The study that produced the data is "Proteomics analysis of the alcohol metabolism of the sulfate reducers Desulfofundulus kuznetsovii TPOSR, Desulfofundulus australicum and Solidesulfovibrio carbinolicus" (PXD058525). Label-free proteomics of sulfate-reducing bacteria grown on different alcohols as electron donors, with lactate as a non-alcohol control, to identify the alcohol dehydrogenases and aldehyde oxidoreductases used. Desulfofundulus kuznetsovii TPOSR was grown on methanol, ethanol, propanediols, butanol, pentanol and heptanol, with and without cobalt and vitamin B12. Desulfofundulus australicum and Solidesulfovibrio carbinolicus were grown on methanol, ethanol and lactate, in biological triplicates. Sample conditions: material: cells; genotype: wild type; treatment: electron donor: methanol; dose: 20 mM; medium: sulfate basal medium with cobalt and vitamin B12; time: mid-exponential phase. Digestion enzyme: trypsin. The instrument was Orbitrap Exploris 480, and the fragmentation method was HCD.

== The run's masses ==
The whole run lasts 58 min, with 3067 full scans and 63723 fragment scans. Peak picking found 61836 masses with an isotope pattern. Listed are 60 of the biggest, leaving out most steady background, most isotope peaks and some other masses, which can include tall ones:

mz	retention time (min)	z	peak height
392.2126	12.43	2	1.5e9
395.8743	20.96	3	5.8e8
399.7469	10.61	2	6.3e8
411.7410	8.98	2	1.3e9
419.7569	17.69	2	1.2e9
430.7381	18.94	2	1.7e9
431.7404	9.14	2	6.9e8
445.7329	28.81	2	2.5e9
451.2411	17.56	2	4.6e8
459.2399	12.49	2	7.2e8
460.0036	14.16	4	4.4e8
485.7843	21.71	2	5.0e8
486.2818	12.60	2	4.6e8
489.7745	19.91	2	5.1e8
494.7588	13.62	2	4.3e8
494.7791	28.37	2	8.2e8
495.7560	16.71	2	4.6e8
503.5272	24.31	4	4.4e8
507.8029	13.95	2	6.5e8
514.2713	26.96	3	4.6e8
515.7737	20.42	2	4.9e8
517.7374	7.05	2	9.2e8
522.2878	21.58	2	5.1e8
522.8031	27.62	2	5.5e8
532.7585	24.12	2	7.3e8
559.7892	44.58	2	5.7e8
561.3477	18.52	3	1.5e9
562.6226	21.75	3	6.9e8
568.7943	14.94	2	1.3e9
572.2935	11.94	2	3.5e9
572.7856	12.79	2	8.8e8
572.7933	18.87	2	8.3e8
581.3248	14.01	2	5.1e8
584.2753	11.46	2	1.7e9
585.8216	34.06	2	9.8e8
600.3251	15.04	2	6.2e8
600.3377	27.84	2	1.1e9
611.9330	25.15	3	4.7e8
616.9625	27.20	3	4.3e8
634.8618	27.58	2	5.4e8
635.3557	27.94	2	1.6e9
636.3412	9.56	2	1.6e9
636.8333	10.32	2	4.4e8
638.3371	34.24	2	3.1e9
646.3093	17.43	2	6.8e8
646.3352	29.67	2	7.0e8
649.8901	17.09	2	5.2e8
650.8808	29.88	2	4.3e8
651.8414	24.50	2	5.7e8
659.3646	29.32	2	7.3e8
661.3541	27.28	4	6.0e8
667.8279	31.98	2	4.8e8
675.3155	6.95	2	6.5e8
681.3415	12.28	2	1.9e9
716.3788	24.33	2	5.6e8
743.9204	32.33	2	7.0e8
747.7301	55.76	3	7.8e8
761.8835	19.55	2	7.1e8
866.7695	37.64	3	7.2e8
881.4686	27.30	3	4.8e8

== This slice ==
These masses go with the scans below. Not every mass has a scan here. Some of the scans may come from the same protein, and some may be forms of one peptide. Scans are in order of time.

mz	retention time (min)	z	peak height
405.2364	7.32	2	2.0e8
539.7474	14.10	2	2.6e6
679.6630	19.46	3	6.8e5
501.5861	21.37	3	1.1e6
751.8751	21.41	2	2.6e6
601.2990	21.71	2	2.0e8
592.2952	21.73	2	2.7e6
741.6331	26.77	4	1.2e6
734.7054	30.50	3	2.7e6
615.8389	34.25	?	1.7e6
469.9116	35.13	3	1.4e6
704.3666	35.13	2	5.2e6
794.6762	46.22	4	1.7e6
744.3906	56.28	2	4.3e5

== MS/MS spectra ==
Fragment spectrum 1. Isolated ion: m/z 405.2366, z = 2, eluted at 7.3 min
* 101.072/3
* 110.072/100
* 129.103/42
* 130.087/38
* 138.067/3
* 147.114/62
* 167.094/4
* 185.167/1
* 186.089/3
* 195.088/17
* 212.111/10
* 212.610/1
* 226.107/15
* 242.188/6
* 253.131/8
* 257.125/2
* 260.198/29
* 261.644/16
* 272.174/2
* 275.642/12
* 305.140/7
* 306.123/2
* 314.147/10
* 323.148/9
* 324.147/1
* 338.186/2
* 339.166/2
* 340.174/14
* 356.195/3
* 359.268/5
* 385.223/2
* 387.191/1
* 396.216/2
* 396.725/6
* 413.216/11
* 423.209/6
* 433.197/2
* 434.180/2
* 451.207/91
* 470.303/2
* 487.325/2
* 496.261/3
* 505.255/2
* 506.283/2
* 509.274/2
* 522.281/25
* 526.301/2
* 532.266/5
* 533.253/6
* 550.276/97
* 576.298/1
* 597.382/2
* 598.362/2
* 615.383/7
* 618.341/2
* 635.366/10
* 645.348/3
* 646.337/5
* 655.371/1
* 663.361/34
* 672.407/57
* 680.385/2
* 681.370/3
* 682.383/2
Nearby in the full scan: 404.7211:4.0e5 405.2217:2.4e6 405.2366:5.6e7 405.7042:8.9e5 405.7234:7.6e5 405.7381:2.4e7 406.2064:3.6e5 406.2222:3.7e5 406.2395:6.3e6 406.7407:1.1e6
Peak assignments:
147.11 y1+
260.20 y2+
359.27 y3+
487.33 y4+
615.38 y5+
672.41 y6+
195.09 b2+
323.15 b3+
451.21 b4+
226.11 b4++
550.28 b5+
275.64 b5++
663.36 b6+
129.10 y1-H2O+
130.09 y1-NH3+
242.19 y2-H2O+
470.30 y4-NH3+
598.36 y5-NH3+
305.14 b3-H2O+
306.12 b3-NH3+
433.20 b4-H2O+
434.18 b4-NH3+
532.27 b5-H2O+
533.25 b5-NH3+
645.35 b6-H2O+
646.34 b6-NH3+
167.09 a2+
423.21 a4+
522.28 a5+
635.37 a6+
396.73 prec-NH3++
186.09 int(GQ)
257.13 int(QQ)
314.15 int(GQQ)
356.20 int(QQV)
413.22 int(GQQV)
101.07 immonium Q
110.07 immonium H
Call: HGQQVLK
Match confidence: 99%

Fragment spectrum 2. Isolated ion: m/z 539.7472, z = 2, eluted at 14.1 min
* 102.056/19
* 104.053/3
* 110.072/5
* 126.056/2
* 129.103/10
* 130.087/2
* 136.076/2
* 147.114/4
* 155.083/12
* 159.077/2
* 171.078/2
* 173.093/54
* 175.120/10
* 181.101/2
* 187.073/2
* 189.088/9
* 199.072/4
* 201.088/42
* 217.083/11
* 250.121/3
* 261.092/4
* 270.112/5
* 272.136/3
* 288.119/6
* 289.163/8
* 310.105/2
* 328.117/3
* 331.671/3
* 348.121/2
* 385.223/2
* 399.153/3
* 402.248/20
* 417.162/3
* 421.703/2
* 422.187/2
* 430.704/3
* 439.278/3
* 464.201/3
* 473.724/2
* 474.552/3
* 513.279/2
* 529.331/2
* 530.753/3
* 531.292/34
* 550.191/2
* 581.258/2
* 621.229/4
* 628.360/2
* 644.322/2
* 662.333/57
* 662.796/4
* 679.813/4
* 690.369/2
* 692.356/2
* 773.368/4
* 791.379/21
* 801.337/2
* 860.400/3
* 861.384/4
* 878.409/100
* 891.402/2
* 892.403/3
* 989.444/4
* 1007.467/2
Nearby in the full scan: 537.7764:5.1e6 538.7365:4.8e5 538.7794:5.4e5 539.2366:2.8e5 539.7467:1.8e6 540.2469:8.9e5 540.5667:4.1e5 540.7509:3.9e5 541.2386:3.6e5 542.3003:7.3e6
Peak assignments:
175.12 y1+
289.16 y2+
402.25 y3+
531.29 y4+
662.33 y5+
331.67 y5++
791.38 y6+
878.41 y7+
201.09 b2+
288.12 b3+
417.16 b4+
272.14 y2-NH3+
385.22 y3-NH3+
513.28 y4-H2O+
644.32 y5-H2O+
773.37 y6-H2O+
860.40 y7-H2O+
861.38 y7-NH3+
430.70 y7-H2O++
989.44 y8-H2O+
270.11 b3-H2O+
399.15 b4-H2O+
173.09 a2+
189.09 int(ES-CO)
199.07 int(ES-H2O)
217.08 int(ES)
261.09 int(EM)
102.06 immonium E
104.05 immonium M
Call: AESEMEINR
Match confidence: 99%

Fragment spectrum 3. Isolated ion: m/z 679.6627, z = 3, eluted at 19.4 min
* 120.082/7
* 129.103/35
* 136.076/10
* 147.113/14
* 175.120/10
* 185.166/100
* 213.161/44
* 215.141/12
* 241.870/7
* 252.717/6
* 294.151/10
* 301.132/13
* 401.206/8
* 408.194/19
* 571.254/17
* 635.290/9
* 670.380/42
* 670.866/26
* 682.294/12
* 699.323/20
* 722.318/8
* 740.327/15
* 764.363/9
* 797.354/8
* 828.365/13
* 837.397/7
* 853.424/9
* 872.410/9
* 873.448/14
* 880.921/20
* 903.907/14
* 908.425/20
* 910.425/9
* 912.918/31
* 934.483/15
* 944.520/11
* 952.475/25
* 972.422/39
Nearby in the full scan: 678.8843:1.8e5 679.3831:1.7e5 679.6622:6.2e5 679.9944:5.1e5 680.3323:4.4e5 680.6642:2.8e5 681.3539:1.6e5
Peak assignments:
147.11 y1+
294.15 y2+
408.19 y3+
571.25 y4+
699.32 y5+
828.37 y6+
972.42 y8+
912.92 y16++
213.16 b2+
952.48 b9+
872.41 b16++
129.10 y1-H2O+
682.29 y5-NH3+
764.36 y6-CH4SO+
635.29 y11-H2O++
880.92 y16-CH4SO++
903.91 y16-H2O++
934.48 b9-H2O+
185.17 a2+
136.08 immonium Y
Call: VILEGHTDSIGSEQYNM[Oxidation]K
Match confidence: 99%

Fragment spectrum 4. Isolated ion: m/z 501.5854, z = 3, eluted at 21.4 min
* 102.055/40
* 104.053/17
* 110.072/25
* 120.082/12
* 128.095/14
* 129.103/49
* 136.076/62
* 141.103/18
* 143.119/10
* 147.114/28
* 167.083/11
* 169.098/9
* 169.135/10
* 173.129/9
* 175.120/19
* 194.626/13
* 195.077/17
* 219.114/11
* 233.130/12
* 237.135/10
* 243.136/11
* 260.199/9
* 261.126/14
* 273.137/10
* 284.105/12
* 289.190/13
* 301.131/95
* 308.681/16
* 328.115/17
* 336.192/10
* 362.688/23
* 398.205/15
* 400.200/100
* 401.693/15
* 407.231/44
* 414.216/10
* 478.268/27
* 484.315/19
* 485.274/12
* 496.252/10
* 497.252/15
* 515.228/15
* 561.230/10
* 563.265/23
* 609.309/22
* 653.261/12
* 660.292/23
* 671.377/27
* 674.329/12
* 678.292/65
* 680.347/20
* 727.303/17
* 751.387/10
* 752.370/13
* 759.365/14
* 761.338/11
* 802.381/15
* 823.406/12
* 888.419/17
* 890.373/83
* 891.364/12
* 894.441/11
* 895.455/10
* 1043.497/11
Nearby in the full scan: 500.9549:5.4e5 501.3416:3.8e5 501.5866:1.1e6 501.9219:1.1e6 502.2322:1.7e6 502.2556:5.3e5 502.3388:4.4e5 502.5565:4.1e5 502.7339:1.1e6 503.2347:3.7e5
Peak assignments:
147.11 y1+
407.23 y3+
478.27 y4+
609.31 y5+
680.35 y6+
751.39 y7+
1043.50 y9+
169.10 b2+
752.37 b6+
823.41 b7+
894.44 b8+
129.10 y1-H2O+
141.10 a2+
102.06 immonium E
104.05 immonium M
136.08 immonium Y
Call: APYKEYAAMAPYK
Match confidence: 99%

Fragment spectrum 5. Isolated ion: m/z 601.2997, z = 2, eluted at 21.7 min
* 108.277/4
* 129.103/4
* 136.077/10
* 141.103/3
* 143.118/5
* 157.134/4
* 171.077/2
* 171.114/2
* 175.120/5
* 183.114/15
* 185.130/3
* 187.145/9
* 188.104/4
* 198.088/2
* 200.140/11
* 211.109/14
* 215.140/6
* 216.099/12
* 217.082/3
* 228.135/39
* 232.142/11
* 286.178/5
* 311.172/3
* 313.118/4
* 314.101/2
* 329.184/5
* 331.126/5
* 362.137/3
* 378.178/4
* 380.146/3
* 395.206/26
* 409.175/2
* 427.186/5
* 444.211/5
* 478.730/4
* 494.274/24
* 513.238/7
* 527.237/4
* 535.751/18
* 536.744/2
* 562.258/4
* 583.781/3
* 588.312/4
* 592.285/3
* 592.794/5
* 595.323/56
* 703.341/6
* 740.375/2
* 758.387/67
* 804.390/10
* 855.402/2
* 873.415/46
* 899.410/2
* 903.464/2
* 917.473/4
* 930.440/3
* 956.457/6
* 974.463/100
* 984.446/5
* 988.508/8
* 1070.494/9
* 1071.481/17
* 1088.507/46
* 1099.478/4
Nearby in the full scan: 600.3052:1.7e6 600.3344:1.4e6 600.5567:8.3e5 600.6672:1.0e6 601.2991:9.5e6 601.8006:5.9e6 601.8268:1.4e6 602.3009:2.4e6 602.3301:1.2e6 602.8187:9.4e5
Peak assignments:
175.12 y1+
232.14 y2+
395.21 y3+
494.27 y4+
595.32 y5+
758.39 y6+
873.42 y7+
974.46 y8+
1088.51 y9+
228.14 b2+
329.18 b3+
444.21 b4+
378.18 y3-NH3+
740.38 y6-H2O+
855.40 y7-H2O+
956.46 y8-H2O+
478.73 y8-H2O++
1070.49 y9-H2O+
1071.48 y9-NH3+
535.75 y9-H2O++
211.11 b2-NH3+
311.17 b3-H2O+
427.19 b4-NH3+
200.14 a2+
188.10 int(NT-CO)
198.09 int(NT-H2O)
216.10 int(NT)
217.08 int(TD)
313.12 int(NTD-H2O)
331.13 int(NTD)
362.14 int(TDY-H2O)
380.15 int(TDY)
136.08 immonium Y
Call: INTDYTVYGR
Match confidence: 99%
Probably co-isolated: TLALTGEGVEGR (2+), giving b2+ 215.14, b3+ 286.18, y7+ 703.34, y8+ 804.39, y9+ 917.47, y10+ 988.51

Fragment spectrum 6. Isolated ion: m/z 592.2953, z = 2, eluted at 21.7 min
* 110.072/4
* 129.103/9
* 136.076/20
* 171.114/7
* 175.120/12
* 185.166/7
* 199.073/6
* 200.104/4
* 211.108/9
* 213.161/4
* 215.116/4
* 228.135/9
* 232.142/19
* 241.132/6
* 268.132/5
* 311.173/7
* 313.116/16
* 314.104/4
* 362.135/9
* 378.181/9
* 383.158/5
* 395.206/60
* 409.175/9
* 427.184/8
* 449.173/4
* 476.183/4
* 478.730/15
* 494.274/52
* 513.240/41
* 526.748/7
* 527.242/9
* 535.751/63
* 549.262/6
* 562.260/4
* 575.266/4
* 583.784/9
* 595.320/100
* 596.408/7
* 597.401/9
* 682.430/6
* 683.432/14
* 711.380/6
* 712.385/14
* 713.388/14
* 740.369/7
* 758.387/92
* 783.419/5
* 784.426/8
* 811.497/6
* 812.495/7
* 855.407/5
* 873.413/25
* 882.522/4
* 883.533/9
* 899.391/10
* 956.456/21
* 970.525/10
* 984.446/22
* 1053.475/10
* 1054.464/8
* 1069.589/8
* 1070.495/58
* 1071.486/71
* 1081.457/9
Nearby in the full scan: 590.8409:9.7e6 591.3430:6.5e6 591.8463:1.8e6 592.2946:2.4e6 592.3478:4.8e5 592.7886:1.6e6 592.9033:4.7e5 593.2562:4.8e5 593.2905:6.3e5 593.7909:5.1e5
Against scan 5, the neutral mass is about 18.01 Da lighter. Shared peaks include scan 5's b2+, y1+, y2+, y3+, y4+, y5+, y6+ and y7+. Moved by the same mass: that scan's b3+ to 311.17, y8+ to 956.46, y9+ to 1070.50.
Peak assignments:
175.12 y1+
232.14 y2+
395.21 y3+
494.27 y4+
595.32 y5+
758.39 y6+
873.41 y7+
956.46 y8+
478.73 y8++
1070.50 y9+
535.75 y9++
228.14 b2+
311.17 b3+
215.12 y2-NH3+
378.18 y3-NH3+
740.37 y6-H2O+
855.41 y7-H2O+
1053.48 y9-NH3+
526.75 y9-H2O++
527.24 y9-NH3++
211.11 b2-NH3+
409.18 b4-NH3+
583.78 prec-NH3++
199.07 int(T[Dehydrated]D)
313.12 int(NT[Dehydrated]D)
362.14 int(T[Dehydrated]DY)
476.18 int(NT[Dehydrated]DY)
136.08 immonium Y
Call: INT[Dehydrated]DYTVYGR
Match confidence: 85%
Other candidates: other 15%

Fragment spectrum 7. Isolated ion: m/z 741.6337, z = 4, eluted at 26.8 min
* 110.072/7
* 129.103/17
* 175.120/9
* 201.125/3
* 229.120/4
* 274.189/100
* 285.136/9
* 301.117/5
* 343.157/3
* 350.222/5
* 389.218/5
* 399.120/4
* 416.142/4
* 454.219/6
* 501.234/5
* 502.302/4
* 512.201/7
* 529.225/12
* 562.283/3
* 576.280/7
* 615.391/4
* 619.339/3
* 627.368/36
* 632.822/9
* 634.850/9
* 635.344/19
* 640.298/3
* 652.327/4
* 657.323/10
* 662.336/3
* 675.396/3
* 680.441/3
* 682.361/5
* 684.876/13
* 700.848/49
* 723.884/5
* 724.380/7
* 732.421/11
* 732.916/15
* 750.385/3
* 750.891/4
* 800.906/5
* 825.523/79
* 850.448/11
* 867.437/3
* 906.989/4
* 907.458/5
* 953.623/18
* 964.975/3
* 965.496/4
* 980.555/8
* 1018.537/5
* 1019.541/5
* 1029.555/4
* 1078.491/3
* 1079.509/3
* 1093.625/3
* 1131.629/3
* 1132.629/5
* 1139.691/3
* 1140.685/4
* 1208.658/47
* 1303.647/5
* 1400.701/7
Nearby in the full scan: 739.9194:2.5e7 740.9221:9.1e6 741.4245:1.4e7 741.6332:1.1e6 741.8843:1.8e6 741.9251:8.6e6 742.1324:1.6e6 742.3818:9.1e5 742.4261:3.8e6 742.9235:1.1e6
Peak assignments:
175.12 y1+
662.34 y5+
1078.49 y9+
1303.65 y11+
652.33 y11++
1400.70 y12+
700.85 y12++
750.39 y13++
800.91 y14++
850.45 y15++
906.99 y16++
285.14 b2+
454.22 b7++
576.28 b9++
632.82 b10++
682.36 b11++
723.88 b12-H2O++
724.38 b12-NH3++
110.07 immonium H
750.89 y13++ isotope
Call: FHKPHMEPFIVTVPPKAESEMEINR
Match confidence: 90%
Probably co-isolated: LDNGEKPLLLDVR (2+), giving b2+ 229.12, y2+ 274.19, y3+ 389.22, y4+ 502.30, y5+ 615.39, b6+ 657.32, y7+ 825.52, y8+ 953.62, b9+ 980.56, y10+ 1139.69, b11+ 1208.66

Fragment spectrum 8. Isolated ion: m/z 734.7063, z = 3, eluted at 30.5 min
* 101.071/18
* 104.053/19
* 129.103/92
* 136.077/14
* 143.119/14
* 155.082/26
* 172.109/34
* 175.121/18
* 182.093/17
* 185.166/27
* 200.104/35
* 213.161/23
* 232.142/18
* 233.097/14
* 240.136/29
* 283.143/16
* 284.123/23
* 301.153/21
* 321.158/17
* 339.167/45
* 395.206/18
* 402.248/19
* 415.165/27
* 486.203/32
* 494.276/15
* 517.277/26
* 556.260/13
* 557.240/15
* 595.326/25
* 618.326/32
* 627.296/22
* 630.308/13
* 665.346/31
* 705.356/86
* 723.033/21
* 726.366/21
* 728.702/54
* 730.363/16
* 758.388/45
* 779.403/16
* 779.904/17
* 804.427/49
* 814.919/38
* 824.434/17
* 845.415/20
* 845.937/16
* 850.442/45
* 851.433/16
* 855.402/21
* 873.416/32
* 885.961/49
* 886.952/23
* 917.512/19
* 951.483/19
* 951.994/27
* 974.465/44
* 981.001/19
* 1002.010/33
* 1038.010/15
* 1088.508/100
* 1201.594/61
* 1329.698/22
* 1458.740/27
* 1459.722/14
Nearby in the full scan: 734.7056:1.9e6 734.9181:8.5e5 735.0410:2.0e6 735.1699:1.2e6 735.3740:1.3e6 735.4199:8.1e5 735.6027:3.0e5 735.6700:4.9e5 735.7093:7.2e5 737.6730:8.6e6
Against scan 5, this peptide measures about 1000.51 Da heavier. Shared peaks include scan 5's y1+, y2+, y3+, y4+, y5+, y6+, y8+ and y9+. Moved by the same mass: that scan's b3+ to 1329.70 (b13+ here).
Peak assignments:
175.12 y1+
232.14 y2+
395.21 y3+
494.28 y4+
595.33 y5+
758.39 y6+
974.47 y8+
1088.51 y9+
1201.59 y10+
1458.74 y12+
779.40 y13++
814.92 y14++
850.44 y15++
885.96 y16++
951.48 y17++
1002.01 y18++
200.10 b2+
301.15 b3+
873.42 b9+
1329.70 b13+
665.35 b13++
182.09 b2-H2O+
283.14 b3-H2O+
284.12 b3-NH3+
415.17 b4-NH3+
486.20 b5-NH3+
556.26 b6-H2O+
557.24 b6-NH3+
627.30 b7-H2O+
726.37 b8-H2O+
855.40 b9-H2O+
101.07 a1+
172.11 a2+
728.70 prec-H2O+++
233.10 int(TM)
104.05 immonium M
136.08 immonium Y
779.90 y13++ isotope
Call: QATMAAAVEKINTDYTVYGR
Match confidence: 99%
Probably co-isolated: LVTPEGKPVSVVALKEGDTVLVSTDVAGR (4+), giving b2+ 213.16, y4+ 402.25, y5+ 517.28, y6+ 618.33, y7+ 705.36, y8+ 804.43, y9+ 917.51

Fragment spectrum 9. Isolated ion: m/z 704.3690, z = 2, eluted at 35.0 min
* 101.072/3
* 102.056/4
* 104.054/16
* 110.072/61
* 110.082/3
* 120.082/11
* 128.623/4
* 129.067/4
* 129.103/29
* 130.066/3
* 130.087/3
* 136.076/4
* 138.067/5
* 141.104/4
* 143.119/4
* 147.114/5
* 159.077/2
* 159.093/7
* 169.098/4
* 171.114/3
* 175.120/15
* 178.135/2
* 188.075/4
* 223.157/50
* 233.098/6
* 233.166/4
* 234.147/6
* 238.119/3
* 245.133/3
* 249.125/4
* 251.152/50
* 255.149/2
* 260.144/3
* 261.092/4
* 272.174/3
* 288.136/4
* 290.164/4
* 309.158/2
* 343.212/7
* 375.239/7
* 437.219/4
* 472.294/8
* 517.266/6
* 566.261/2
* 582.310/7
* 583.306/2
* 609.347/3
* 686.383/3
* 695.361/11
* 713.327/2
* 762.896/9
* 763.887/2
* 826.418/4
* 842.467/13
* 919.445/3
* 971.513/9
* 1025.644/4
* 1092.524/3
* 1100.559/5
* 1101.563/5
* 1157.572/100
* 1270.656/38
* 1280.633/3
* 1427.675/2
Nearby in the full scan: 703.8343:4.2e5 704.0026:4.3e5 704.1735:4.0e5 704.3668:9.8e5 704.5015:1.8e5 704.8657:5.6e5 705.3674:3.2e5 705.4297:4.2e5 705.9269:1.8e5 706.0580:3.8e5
Peak assignments:
175.12 y1+
582.31 y4+
842.47 y6+
971.51 y7+
1100.56 y8+
1157.57 y9+
1270.66 y10+
251.15 b2+
437.22 b4+
566.26 b5+
713.33 b6+
826.42 b7+
290.16 b3-H2O+
223.16 a2+
695.36 prec-H2O++
143.12 int(LG-CO)
171.11 int(LG)
245.13 int(ML)
102.06 immonium E
104.05 immonium M
110.07 immonium H
120.08 immonium F
136.08 immonium Y
1101.56 y8+ isotope
Call: HLGEEFIYMLR
Match confidence: 90%

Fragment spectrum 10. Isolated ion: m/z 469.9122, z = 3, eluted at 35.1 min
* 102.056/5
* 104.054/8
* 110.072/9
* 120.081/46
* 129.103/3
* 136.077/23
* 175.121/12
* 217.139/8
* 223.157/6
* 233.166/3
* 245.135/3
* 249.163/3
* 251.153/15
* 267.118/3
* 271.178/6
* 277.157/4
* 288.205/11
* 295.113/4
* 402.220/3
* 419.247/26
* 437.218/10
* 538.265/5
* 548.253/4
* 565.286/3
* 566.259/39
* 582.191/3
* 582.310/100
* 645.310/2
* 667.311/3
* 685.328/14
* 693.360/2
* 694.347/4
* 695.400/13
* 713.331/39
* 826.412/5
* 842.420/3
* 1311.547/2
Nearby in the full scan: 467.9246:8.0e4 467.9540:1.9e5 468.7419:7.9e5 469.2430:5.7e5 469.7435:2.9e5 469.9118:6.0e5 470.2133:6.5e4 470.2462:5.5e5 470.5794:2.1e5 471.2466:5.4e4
The same neutral mass as scan 9, at another charge and at about the same time. Recurring here: scan 9's b2+, b4+, b5+, b6+, b7+, y1+ and y4+.
Peak assignments:
175.12 y1+
288.21 y2+
419.25 y3+
582.31 y4+
695.40 y5+
251.15 b2+
437.22 b4+
566.26 b5+
713.33 b6+
826.41 b7+
271.18 y2-NH3+
402.22 y3-NH3+
565.29 y4-NH3+
548.25 b5-H2O+
223.16 a2+
538.27 a5+
217.14 int(ML-CO)
245.14 int(ML)
249.16 int(IY-CO)
267.12 int(YM-CO)
277.16 int(IY)
295.11 int(YM)
102.06 immonium E
104.05 immonium M
110.07 immonium H
120.08 immonium F
136.08 immonium Y
Call: HLGEEFIYMLR
Match confidence: 99%

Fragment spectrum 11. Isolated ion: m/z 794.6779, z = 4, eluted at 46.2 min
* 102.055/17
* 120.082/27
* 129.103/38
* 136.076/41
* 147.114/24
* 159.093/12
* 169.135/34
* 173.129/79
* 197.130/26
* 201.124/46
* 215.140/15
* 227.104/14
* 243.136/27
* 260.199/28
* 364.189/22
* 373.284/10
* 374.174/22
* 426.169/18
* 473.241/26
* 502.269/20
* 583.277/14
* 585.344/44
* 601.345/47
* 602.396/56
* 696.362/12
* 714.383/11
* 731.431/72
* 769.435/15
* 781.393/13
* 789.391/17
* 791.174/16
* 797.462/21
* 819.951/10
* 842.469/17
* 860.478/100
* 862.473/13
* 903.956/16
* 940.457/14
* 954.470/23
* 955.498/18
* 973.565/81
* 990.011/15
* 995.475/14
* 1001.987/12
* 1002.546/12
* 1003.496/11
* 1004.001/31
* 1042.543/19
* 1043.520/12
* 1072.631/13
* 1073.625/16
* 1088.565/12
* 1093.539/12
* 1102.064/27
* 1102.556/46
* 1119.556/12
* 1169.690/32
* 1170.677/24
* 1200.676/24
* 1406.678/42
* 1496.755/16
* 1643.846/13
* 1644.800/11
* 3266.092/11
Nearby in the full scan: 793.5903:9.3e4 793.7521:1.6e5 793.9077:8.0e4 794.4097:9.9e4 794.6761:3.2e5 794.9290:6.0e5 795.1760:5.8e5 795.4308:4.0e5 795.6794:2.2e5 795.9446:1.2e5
Peak assignments:
147.11 y1+
260.20 y2+
373.28 y3+
602.40 y6+
731.43 y7+
860.48 y8+
973.57 y9+
1072.63 y10+
1169.69 y11+
585.34 y11++
201.12 b2+
364.19 b3+
1406.68 b11+
954.47 b15++
1004.00 b16++
1102.06 b18++
129.10 y1-H2O+
842.47 y8-H2O+
995.48 b16-NH3++
1043.52 b17-H2O++
1093.54 b18-NH3++
173.13 a2+
169.14 int(VP-CO)
197.13 int(VP)
215.14 int(LE-CO)
227.10 int(PE)
243.14 int(LE)
374.17 int(PEF)
426.17 int(YFD)
473.24 int(PEFV)
502.27 int(KPEF)
102.06 immonium E
120.08 immonium F
136.08 immonium Y
1073.63 y10+ isotope
1102.56 b18++ isotope
Call: SIYFDFDKYNIKPEFVPVLEEGTAIIK
Match confidence: 99%

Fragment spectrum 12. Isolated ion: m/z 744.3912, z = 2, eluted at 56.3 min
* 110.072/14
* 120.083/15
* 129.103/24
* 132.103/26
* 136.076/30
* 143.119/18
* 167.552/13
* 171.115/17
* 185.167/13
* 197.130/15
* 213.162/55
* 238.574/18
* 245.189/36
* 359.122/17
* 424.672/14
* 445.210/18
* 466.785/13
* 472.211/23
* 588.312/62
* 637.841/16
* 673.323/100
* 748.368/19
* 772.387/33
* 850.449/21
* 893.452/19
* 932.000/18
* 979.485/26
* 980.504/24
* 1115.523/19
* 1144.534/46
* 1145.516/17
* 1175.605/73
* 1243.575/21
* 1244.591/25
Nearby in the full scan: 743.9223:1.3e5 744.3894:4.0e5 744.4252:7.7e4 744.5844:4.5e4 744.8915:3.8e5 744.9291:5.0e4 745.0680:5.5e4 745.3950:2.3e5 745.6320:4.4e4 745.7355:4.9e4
Peak assignments:
132.10 y1+
245.19 y2+
171.12 b2+
472.21 b5+
1144.53 b11+
143.12 a2+
120.08 immonium F
Call: GLDGEPAEFLDVII
Match confidence: 90%

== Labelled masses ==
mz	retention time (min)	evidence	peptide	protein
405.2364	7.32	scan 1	HGQQVLK	OmpA-like domain-containing protein (A0A4V0YQE3)
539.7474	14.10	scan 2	AESEMEINR	DNA-binding protein (A0A4P6HJH8)
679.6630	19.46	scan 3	VILEGHTDSIGSEQYNM[Oxidation]K	OmpA-like domain-containing protein (A0A4V0YQE3)
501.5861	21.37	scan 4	APYKEYAAMAPYK	OmpA-like domain-containing protein (A0A4V0YQE3)
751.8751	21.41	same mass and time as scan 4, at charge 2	APYKEYAAMAPYK	OmpA-like domain-containing protein (A0A4V0YQE3)
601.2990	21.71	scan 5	INTDYTVYGR	OmpA-like domain-containing protein (A0A4V0YQE3)
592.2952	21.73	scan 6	INT[Dehydrated]DYTVYGR	OmpA-like domain-containing protein (A0A4V0YQE3)
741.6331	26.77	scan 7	FHKPHMEPFIVTVPPKAESEMEINR	DNA-binding protein (A0A4P6HJH8)
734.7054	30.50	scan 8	QATMAAAVEKINTDYTVYGR	OmpA-like domain-containing protein (A0A4V0YQE3)
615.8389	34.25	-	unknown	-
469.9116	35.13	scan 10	HLGEEFIYMLR	DNA-binding protein (A0A4P6HJH8)
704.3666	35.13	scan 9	HLGEEFIYMLR	DNA-binding protein (A0A4P6HJH8)
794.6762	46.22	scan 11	SIYFDFDKYNIKPEFVPVLEEGTAIIK	OmpA-like domain-containing protein (A0A4V0YQE3)
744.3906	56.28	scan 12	GLDGEPAEFLDVII	DNA-binding protein (A0A4P6HJH8)

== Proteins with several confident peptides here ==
- Scans 1, 3, 4, 5, 6, 8 and 11: 6 peptides of OmpA-like domain-containing protein (C3Y92_01590, A0A4V0YQE3, Solidesulfovibrio carbinolicus). These scans cover residues 90-122, 188-194, 239-265 and 272-289 of its 345 residues.
- Scans 2, 7, 9, 10 and 12: 4 peptides of DNA-binding protein (C3Y92_09045, A0A4P6HJH8, Solidesulfovibrio carbinolicus). These scans cover residues 106-141 and 173-186 of its 186 residues.